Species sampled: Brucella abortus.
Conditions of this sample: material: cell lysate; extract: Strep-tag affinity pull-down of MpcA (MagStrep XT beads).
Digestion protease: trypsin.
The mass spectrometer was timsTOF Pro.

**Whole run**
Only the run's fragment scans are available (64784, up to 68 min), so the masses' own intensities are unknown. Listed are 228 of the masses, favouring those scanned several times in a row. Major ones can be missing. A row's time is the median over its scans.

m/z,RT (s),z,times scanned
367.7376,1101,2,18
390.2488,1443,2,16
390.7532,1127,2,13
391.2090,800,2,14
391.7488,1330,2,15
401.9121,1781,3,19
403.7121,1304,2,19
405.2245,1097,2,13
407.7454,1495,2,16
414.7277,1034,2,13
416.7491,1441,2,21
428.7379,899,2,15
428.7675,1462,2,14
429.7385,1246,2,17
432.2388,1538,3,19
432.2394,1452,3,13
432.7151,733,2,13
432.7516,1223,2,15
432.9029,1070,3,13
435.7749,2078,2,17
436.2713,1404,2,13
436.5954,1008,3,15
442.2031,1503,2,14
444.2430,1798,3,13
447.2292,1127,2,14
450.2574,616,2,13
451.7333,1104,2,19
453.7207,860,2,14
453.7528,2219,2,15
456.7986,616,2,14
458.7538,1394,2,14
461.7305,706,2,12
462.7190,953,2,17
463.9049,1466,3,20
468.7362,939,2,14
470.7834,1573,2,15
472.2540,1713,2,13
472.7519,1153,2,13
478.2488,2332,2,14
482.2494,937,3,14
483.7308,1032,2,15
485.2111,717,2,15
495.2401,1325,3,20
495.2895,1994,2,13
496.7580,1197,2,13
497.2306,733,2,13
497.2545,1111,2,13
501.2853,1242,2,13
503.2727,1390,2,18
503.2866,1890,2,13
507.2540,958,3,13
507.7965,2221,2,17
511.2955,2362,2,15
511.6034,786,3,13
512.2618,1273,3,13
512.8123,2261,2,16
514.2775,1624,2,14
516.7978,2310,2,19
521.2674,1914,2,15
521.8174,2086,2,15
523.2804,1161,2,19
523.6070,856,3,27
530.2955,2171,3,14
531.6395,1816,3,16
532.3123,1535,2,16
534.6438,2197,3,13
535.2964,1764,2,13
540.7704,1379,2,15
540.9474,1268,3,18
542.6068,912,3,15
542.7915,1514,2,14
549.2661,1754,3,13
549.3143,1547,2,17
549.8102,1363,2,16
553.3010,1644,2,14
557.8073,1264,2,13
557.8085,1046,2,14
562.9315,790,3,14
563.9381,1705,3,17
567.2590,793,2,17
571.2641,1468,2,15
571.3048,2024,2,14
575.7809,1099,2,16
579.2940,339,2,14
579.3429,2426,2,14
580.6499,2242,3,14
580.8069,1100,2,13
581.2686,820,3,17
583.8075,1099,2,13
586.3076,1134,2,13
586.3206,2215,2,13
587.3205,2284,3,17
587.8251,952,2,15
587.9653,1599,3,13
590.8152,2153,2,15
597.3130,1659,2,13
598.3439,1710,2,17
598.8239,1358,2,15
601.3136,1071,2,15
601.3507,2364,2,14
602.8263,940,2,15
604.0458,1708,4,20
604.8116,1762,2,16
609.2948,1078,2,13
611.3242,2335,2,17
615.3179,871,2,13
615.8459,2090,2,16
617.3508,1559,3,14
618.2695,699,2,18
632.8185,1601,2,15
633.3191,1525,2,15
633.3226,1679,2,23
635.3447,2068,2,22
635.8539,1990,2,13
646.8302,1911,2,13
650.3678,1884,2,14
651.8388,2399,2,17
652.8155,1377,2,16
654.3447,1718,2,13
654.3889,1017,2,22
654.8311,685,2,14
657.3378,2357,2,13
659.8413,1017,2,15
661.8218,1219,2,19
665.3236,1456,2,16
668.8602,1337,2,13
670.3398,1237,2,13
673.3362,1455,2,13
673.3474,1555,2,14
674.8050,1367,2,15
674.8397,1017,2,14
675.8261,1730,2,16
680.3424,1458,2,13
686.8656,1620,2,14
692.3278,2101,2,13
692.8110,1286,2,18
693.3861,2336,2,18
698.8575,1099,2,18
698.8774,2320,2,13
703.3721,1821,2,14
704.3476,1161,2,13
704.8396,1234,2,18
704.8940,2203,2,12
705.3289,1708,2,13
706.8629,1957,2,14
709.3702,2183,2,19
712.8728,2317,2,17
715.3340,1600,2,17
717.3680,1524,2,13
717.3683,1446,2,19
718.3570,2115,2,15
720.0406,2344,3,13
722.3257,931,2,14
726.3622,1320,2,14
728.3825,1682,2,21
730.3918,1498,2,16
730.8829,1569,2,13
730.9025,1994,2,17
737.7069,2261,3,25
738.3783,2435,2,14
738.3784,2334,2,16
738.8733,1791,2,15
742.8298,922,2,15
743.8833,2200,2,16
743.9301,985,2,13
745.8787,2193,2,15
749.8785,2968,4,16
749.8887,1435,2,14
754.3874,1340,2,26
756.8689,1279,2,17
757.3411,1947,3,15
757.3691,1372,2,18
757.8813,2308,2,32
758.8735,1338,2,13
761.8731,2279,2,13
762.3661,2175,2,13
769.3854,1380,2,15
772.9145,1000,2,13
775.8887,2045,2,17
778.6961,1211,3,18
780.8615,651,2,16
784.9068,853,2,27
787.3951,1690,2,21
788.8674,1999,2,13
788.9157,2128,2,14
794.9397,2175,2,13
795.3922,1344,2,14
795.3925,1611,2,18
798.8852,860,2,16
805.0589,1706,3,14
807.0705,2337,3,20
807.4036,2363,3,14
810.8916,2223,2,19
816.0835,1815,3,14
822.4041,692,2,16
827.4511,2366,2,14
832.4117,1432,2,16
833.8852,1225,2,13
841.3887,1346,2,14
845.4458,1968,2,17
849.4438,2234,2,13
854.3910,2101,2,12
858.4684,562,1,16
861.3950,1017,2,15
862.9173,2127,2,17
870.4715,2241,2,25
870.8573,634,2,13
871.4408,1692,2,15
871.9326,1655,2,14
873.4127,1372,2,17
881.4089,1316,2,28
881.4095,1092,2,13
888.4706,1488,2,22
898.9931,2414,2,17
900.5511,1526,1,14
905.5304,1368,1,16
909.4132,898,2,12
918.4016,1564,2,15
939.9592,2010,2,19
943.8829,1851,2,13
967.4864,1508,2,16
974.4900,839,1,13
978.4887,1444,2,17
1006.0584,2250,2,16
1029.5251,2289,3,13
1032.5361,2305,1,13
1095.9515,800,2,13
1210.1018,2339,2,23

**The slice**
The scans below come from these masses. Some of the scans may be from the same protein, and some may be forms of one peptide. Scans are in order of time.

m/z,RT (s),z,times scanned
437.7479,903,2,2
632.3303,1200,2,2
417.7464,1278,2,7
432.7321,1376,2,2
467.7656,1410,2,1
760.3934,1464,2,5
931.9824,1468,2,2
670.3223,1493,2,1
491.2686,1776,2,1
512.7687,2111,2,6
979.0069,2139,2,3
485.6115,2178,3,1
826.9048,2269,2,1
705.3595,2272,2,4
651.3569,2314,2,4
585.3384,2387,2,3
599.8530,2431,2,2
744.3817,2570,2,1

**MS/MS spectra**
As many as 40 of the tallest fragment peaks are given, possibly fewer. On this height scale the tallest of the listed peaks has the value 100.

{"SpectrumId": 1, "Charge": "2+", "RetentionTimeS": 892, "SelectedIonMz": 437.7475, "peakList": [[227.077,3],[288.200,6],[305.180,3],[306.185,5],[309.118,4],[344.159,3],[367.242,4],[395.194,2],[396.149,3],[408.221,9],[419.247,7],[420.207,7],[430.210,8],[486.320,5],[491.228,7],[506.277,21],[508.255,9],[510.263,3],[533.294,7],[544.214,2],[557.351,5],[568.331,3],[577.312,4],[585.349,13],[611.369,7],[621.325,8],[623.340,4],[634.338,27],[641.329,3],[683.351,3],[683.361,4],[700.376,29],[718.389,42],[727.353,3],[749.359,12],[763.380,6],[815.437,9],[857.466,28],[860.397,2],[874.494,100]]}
Possible peptides:
#1 RPIFADR (prob. 0.99)
From: Putative binding protein BruAb2_0648 (BruAb2_0648, Q577X5)
Peak annotations:
508.26 → y_4
621.33 → y_5
718.39 → y_6
367.24 → b_3
585.35 → b_5
700.38 → b_6
344.16 → y_3-NH3
491.23 → y_4-NH3
568.33 → b_5-NH3
683.35 → b_6-NH3
557.35 → a_5
Further peaks fit a co-eluting peptide: LETLDTGK (2+, m/z 438.74): y_3 305.18, y_4 420.21, y_5 533.29, y_6 634.34, y_7 763.38

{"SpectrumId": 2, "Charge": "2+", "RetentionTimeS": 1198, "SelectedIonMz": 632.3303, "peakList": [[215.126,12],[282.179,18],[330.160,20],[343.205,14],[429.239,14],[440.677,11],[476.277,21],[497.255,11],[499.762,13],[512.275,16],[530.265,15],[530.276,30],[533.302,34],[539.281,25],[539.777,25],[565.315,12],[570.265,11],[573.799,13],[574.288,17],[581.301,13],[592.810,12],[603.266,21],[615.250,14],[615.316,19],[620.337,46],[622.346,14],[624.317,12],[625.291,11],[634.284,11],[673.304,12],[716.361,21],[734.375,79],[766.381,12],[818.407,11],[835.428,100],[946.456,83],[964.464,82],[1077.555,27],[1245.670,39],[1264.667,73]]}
Possible peptides:
#1 VSLETNSGTISR (prob. 0.99)
From: Dehydrogenase complex, E2 component, dihydrolipoamide acetyltransferase (BruAb2_1023, F8WJQ8)
Peak annotations:
476.28 → y_4
533.30 → y_5
620.34 → y_6
734.38 → y_7
835.43 → y_8
964.46 → y_9
1077.56 → y_10
539.28 → y_10 2+
429.24 → b_4
530.28 → b_5
716.36 → y_7-H2O
818.41 → y_8-NH3
946.46 → y_9-H2O
573.80 → y_11-H2O 2+
574.29 → y_11-NH3 2+
282.18 → b_3-H2O
512.28 → b_5-H2O
539.78 → y_10 2+ isotope

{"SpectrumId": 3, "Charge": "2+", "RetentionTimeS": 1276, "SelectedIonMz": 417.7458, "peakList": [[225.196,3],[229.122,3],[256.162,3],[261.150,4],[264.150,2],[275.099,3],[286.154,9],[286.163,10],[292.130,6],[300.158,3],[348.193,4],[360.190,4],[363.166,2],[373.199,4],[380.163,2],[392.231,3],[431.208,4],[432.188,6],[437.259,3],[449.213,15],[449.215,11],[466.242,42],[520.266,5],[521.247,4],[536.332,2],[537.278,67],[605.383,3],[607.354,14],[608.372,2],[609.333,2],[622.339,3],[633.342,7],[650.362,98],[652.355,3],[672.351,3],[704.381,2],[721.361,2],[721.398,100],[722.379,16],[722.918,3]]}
Possible peptides:
#1 IALAYQR (prob. 0.75)
#2 IAIAYQR (prob. 0.20)
From: Putative binding protein BruAb2_0648 (BruAb2_0648, Q577X5)
Peak annotations (best match):
466.24 → y_3
537.28 → y_4
650.36 → y_5
721.40 → y_6
286.15 → y_2-NH3
449.22 → y_3-NH3
633.34 → y_5-NH3
704.38 → y_6-NH3
292.13 → internal YQ
348.19 → internal LAY
363.17 → internal AYQ

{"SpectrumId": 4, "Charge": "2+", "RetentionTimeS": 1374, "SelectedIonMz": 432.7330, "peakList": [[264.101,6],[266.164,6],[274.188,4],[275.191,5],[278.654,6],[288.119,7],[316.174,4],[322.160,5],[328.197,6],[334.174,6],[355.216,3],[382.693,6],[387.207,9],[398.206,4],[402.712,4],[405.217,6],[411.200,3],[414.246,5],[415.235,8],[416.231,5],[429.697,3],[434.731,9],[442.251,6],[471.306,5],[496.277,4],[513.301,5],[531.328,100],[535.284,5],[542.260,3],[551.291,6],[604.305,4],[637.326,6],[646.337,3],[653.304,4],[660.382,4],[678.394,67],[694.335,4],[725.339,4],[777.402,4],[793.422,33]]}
Possible peptides:
#1 ADFVSAVR (prob. 0.95)
From: Putative binding protein BruAb2_0648 (BruAb2_0648, Q577X5)
Peak annotations:
274.19 → y_2
531.33 → y_5
266.16 → y_5 2+
678.39 → y_6
793.42 → y_7
328.20 → y_3-NH3
414.25 → y_4-H2O
415.24 → y_4-NH3
660.38 → y_6-H2O
405.22 → internal FVSA

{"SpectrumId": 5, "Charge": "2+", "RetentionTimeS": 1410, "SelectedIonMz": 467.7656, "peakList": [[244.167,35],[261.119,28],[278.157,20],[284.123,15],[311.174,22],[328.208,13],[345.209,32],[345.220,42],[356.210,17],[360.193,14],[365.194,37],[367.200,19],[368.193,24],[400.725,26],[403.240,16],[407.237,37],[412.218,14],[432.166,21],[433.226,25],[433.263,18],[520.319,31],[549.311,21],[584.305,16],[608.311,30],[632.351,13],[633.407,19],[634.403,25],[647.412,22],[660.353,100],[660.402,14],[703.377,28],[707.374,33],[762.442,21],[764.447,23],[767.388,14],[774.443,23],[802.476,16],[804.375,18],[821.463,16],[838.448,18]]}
Possible peptides:
#1 ATEILYPK (prob. 0.99)
From: Dehydrogenase complex, E2 component, dihydrolipoamide acetyltransferase (BruAb2_1023, F8WJQ8)
Peak annotations:
244.17 → y_2
407.24 → y_3
520.32 → y_4
633.41 → y_5
762.44 → y_6
284.12 → b_3-H2O

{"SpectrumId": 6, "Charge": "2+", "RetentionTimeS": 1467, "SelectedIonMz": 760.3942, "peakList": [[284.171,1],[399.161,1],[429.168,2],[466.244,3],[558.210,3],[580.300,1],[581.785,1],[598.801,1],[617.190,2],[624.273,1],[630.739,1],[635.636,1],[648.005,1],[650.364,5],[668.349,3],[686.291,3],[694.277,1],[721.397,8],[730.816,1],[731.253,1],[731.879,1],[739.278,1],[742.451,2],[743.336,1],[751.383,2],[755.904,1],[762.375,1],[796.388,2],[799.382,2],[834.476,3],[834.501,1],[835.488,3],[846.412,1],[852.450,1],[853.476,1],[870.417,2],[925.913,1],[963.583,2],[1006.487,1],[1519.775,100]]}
Possible peptides:
#1 SPDEEKIALAYQR (prob. 0.99)
From: Putative binding protein BruAb2_0648 (BruAb2_0648, Q577X5)
Peak annotations:
466.24 → y_3
650.36 → y_5
721.40 → y_6
834.48 → y_7
668.35 → y_11 2+
429.17 → b_4
558.21 → b_5
686.29 → b_6
799.38 → b_7
870.42 → b_8
751.38 → precursor-H2O 2+
1519.78 → precursor

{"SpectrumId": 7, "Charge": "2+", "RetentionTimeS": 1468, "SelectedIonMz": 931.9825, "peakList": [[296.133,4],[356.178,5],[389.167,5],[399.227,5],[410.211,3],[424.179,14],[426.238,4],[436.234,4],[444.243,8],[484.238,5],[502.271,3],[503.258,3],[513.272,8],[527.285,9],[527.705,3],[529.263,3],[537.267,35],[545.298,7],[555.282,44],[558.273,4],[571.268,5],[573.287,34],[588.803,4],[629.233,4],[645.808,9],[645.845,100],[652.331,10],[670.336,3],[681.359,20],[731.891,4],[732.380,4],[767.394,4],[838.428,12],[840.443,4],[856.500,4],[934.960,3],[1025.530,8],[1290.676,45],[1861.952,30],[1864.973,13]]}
Possible peptides:
#1 GETITAPPAPAAAQNASAPK (prob. 0.90)
From: Dehydrogenase complex, E2 component, dihydrolipoamide acetyltransferase (BruAb2_1023, F8WJQ8)
Peak annotations:
1025.53 → y_11
513.27 → y_11 2+
1290.68 → y_14
645.85 → y_14 2+
681.36 → y_15 2+
731.89 → y_16 2+
573.29 → b_6
670.34 → b_7
767.39 → b_8
838.43 → b_9
588.80 → y_13-NH3 2+
484.24 → b_5-H2O
555.28 → b_6-H2O
652.33 → b_7-H2O

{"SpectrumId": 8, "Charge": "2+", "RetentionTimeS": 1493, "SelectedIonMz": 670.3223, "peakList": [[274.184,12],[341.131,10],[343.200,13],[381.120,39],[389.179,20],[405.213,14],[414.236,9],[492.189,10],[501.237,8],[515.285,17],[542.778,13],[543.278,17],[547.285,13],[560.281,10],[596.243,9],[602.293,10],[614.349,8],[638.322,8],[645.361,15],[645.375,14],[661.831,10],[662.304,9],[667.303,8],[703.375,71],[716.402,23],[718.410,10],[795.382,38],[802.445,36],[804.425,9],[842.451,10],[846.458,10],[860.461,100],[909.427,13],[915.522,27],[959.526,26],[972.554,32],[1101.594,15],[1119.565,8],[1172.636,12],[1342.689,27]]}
Possible peptides:
#1 GYC[Carbamidomethyl]VGSAGNISVR (prob. 0.99)
From: 3-oxo-tetronate 4-phosphate decarboxylase (BruAb2_0140, Q579U8)
Peak annotations:
274.18 → y_2
645.36 → y_6
716.40 → y_7
860.46 → y_9
959.53 → y_10
1119.57 → y_11
560.28 → y_11 2+
381.12 → b_3
842.45 → y_9-H2O
414.24 → internal NISV

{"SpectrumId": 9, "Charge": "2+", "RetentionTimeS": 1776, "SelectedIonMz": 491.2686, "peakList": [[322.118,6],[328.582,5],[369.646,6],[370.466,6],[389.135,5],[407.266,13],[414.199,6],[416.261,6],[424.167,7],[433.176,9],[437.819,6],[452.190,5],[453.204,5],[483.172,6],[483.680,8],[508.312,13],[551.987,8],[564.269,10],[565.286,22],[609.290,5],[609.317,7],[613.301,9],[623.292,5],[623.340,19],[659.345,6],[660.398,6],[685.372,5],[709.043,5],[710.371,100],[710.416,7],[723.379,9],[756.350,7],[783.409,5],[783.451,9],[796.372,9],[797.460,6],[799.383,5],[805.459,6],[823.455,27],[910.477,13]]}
Possible peptides:
#1 ASISDTFIK (prob. 0.99)
From: Dehydrogenase complex, E2 component, dihydrolipoamide acetyltransferase (BruAb2_1023, F8WJQ8)
Peak annotations:
407.27 → y_3
508.31 → y_4
623.34 → y_5
710.37 → y_6
823.46 → y_7

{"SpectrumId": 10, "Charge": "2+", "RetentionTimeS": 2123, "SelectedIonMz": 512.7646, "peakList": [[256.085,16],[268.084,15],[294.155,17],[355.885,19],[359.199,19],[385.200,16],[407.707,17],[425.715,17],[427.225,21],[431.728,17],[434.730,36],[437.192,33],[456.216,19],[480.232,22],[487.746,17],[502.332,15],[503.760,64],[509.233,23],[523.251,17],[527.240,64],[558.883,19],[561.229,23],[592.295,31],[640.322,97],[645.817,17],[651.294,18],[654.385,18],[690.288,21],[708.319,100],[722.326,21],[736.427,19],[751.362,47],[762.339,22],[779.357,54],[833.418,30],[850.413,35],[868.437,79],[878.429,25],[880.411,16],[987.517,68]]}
Possible peptides: unassigned

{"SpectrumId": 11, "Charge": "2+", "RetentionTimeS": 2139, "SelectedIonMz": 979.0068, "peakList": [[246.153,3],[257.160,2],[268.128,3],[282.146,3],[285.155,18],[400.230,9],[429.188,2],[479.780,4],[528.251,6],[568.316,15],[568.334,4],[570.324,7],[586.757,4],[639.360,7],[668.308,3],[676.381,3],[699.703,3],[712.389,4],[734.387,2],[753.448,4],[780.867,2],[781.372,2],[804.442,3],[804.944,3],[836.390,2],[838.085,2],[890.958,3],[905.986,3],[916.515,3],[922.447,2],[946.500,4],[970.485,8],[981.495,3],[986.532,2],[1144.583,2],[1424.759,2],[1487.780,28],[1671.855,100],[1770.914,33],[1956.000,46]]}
Possible peptides: unassigned
Seems to contain ions of: NAVPSPM[Oxidation]VGTAYLAPAPGAR (2+, m/z 978.50): b_3 285.16, y_4 400.23, y_6 568.32, y_7 639.36, y_17 1671.86, y_18 1770.91

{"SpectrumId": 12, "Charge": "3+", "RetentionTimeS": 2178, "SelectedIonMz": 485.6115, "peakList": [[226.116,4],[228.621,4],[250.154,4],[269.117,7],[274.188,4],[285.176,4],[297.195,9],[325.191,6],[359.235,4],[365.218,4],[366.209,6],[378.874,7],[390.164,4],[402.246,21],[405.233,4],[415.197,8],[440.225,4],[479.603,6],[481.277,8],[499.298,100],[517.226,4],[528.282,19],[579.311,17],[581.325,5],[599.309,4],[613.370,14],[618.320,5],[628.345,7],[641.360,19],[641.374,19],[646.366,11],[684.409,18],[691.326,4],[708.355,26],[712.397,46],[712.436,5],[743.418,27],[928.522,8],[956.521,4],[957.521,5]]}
Possible peptides:
#1 ERELLAPFPGAVR (prob. 0.99)
From: Putative binding protein BruAb2_0648 (BruAb2_0648, Q577X5)
Peak annotations:
274.19 → y_2
402.25 → y_4
499.30 → y_5
250.15 → y_5 2+
646.37 → y_6
743.42 → y_7
415.20 → b_3
528.28 → b_4
641.36 → b_5
712.40 → b_6
405.23 → b_7 2+
956.52 → b_8
613.37 → a_5
684.41 → a_6
928.52 → a_8
479.60 → precursor-H2O 3+
957.52 → b_8 isotope

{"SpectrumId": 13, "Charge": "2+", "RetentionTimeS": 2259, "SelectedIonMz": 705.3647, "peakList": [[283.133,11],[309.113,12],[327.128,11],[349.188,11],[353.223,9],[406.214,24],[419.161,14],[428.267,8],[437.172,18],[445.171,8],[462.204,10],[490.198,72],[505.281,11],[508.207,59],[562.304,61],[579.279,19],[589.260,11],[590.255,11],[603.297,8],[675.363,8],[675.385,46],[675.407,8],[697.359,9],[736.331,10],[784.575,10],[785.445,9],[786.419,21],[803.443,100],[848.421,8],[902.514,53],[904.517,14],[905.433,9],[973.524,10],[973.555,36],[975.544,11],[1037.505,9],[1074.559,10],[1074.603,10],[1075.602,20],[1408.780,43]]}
Possible peptides: no confident match

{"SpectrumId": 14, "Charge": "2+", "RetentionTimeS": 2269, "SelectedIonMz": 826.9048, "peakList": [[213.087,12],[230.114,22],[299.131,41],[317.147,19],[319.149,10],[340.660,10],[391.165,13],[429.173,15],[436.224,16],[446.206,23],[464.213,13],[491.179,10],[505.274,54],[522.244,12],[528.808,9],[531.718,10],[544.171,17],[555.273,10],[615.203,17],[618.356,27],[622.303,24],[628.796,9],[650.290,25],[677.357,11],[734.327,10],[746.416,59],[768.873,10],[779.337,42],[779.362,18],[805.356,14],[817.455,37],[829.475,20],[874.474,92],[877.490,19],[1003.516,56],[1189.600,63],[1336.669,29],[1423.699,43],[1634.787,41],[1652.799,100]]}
Possible peptides:
#1 TQSFWEGAQLSSVGR (prob. 0.99)
From: Putative binding protein BruAb2_0648 (BruAb2_0648, Q577X5)
Peak annotations:
505.27 → y_5
618.36 → y_6
746.42 → y_7
817.46 → y_8
874.47 → y_9
1003.52 → y_10
1189.60 → y_11
1336.67 → y_12
1423.70 → y_13
230.11 → b_2
317.15 → b_3
464.21 → b_4
650.29 → b_5
779.34 → b_6
213.09 → b_2-NH3
299.13 → b_3-H2O
446.21 → b_4-H2O
622.30 → a_5
1652.80 → precursor

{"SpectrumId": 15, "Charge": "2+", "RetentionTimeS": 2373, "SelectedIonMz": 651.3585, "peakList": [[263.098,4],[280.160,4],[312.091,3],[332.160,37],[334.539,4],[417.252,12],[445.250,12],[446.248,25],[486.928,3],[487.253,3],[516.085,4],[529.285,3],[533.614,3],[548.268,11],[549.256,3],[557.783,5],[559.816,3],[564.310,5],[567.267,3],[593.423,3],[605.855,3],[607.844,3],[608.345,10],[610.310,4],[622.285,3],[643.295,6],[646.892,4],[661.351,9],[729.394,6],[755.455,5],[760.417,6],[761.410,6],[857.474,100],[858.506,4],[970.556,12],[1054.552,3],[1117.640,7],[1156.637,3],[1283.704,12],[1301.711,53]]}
Possible peptides:
#1 TGRELHRGFTK (prob. 0.70)
#2 none of these (prob. 0.30)
From: Transcriptional regulator, MarR Family (BruAb1_0777, Q57DY9), if the peptide is right
Peak annotations:
608.35 → y_5
858.51 → y_7
1054.55 → b_9
445.25 → b_8-H2O 2+
1301.71 → precursor

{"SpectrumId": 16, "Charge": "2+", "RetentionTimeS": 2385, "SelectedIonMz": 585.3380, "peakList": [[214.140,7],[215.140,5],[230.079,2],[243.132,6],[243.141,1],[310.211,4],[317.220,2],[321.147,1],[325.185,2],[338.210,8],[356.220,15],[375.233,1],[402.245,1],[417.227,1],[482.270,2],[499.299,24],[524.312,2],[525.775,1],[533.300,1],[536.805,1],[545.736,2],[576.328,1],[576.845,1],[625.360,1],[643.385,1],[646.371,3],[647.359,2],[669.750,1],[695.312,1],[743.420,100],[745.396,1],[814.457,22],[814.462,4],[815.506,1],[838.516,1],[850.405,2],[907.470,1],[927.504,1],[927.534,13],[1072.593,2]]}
Relative to scan 12, this peptide measures about 285.15 Da lighter. Shared peaks include that scan's y_4, y_5, y_6 and y_7. Moved by the same mass: that scan's b_4 to 243.13 (b_2 here).
Possible peptides:
#1 ELLAPFPGAVR (prob. 0.99)
From: Putative binding protein BruAb2_0648 (BruAb2_0648, Q577X5)
Peak annotations:
402.25 → y_4
499.30 → y_5
646.37 → y_6
743.42 → y_7
814.46 → y_8
927.53 → y_9
243.13 → b_2
356.22 → b_3
524.31 → b_5
482.27 → y_5-NH3
338.21 → b_3-H2O
215.14 → a_2
576.33 → precursor-H2O 2+
325.19 → internal PGAV

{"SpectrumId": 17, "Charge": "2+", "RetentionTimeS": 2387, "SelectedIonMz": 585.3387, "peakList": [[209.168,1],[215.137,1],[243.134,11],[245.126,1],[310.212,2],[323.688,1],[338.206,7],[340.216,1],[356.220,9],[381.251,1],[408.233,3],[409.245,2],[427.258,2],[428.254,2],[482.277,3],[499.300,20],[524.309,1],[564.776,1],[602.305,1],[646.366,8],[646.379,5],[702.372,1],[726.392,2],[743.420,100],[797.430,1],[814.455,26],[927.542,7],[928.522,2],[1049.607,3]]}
Same precursor as scan 16 and at about the same time. Recurring here: that scan's b_2, b_3, b_5, y_5, y_6, y_7, y_8 and y_9.
Possible peptides:
#1 ELLAPFPGAVR (prob. 0.99)
From: Putative binding protein BruAb2_0648 (BruAb2_0648, Q577X5)
Peak annotations:
499.30 → y_5
646.37 → y_6
323.69 → y_6 2+
743.42 → y_7
814.46 → y_8
927.54 → y_9
243.13 → b_2
356.22 → b_3
427.26 → b_4
524.31 → b_5
482.28 → y_5-NH3
726.39 → y_7-NH3
797.43 → y_8-NH3
338.21 → b_3-H2O
409.25 → b_4-H2O
215.14 → a_2

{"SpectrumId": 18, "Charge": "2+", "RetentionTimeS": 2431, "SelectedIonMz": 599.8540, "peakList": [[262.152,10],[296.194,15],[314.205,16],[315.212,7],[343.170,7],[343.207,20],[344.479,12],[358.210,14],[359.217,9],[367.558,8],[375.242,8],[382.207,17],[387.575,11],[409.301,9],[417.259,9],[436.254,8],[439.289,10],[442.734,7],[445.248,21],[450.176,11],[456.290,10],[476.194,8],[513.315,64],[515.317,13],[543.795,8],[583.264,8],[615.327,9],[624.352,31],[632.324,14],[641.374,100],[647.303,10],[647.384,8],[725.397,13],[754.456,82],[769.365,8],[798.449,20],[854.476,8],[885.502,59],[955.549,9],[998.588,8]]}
Possible peptides:
#1 LSIMLQGLPAR (prob. 0.99)
From: 3-oxo-tetronate 4-phosphate decarboxylase (BruAb2_0140, Q579U8)
Peak annotations:
343.21 → y_3
456.29 → y_4
513.32 → y_5
641.37 → y_6
754.46 → y_7
885.50 → y_8
998.59 → y_9
314.21 → b_3
445.25 → b_4
624.35 → y_6-NH3
296.19 → b_3-H2O
725.40 → b_7-H2O

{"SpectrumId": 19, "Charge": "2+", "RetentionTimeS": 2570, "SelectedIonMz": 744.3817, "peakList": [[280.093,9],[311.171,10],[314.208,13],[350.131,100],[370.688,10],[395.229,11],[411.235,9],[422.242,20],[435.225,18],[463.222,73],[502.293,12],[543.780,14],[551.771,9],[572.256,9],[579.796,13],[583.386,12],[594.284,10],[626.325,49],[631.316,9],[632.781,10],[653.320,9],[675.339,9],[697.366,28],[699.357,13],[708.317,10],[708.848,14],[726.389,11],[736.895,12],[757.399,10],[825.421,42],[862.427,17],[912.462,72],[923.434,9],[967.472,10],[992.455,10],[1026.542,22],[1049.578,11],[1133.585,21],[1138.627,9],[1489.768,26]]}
Possible peptides:
#1 AYDLLSQAGFQFK (prob. 0.99)
From: Putative binding protein BruAb2_0648 (BruAb2_0648, Q577X5)
Peak annotations:
422.24 → y_3
626.33 → y_5
697.37 → y_6
825.42 → y_7
912.46 → y_8
1138.63 → y_10
708.85 → y_12 2+
350.13 → b_3
463.22 → b_4
862.43 → b_8
435.23 → a_4
314.21 → internal LLS

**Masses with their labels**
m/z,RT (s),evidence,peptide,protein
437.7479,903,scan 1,RPIFADR,BruAb2_0648
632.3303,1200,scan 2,VSLETNSGTISR,"Dehydrogenase complex, E2 component, dihydrolipoamide acetyltransferase (F8WJQ8)"
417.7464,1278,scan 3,IALAYQR (I or L uncertain),BruAb2_0648
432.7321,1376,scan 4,ADFVSAVR,BruAb2_0648
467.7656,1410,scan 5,ATEILYPK,"Dehydrogenase complex, E2 component, dihydrolipoamide acetyltransferase (F8WJQ8)"
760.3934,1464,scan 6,SPDEEKIALAYQR,BruAb2_0648
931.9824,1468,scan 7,GETITAPPAPAAAQNASAPK,"Dehydrogenase complex, E2 component, dihydrolipoamide acetyltransferase (F8WJQ8)"
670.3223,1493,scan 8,GYC[Carbamidomethyl]VGSAGNISVR,3-oxo-tetronate 4-phosphate decarboxylase (Q579U8)
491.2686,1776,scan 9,ASISDTFIK,"Dehydrogenase complex, E2 component, dihydrolipoamide acetyltransferase (F8WJQ8)"
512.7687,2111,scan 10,not assigned,-
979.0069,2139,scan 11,not assigned,-
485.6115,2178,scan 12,ERELLAPFPGAVR,BruAb2_0648
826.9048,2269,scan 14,TQSFWEGAQLSSVGR,BruAb2_0648
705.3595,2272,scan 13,not assigned,-
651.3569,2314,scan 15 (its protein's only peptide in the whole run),TGRELHRGFTK (uncertain),"Transcriptional regulator, MarR Family (Q57DY9), if the peptide is right (rests on one peptide)"
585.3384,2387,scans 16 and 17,ELLAPFPGAVR,BruAb2_0648
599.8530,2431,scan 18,LSIMLQGLPAR,3-oxo-tetronate 4-phosphate decarboxylase (Q579U8)
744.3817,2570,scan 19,AYDLLSQAGFQFK,BruAb2_0648

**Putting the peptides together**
- Scans 1, 3, 4, 6, 12, 14, 16, 17 and 19: 8 peptides of Putative binding protein BruAb2_0648 (BruAb2_0648, Q577X5). These scans cover residues 339-345, 372-386, 392-404, 430-442, 462-474 and 558-565 of its 615 residues.
- Scans 2, 5, 7 and 9: 4 peptides of Dehydrogenase complex, E2 component, dihydrolipoamide acetyltransferase (BruAb2_1023, F8WJQ8). These scans cover residues 2-21, 80-99 and 321-329 of its 428 residues.
- Scans 8 and 18: 2 peptides of 3-oxo-tetronate 4-phosphate decarboxylase (BruAb2_0140, Q579U8). These scans cover residues 21-33 and 185-195 of its 210 residues.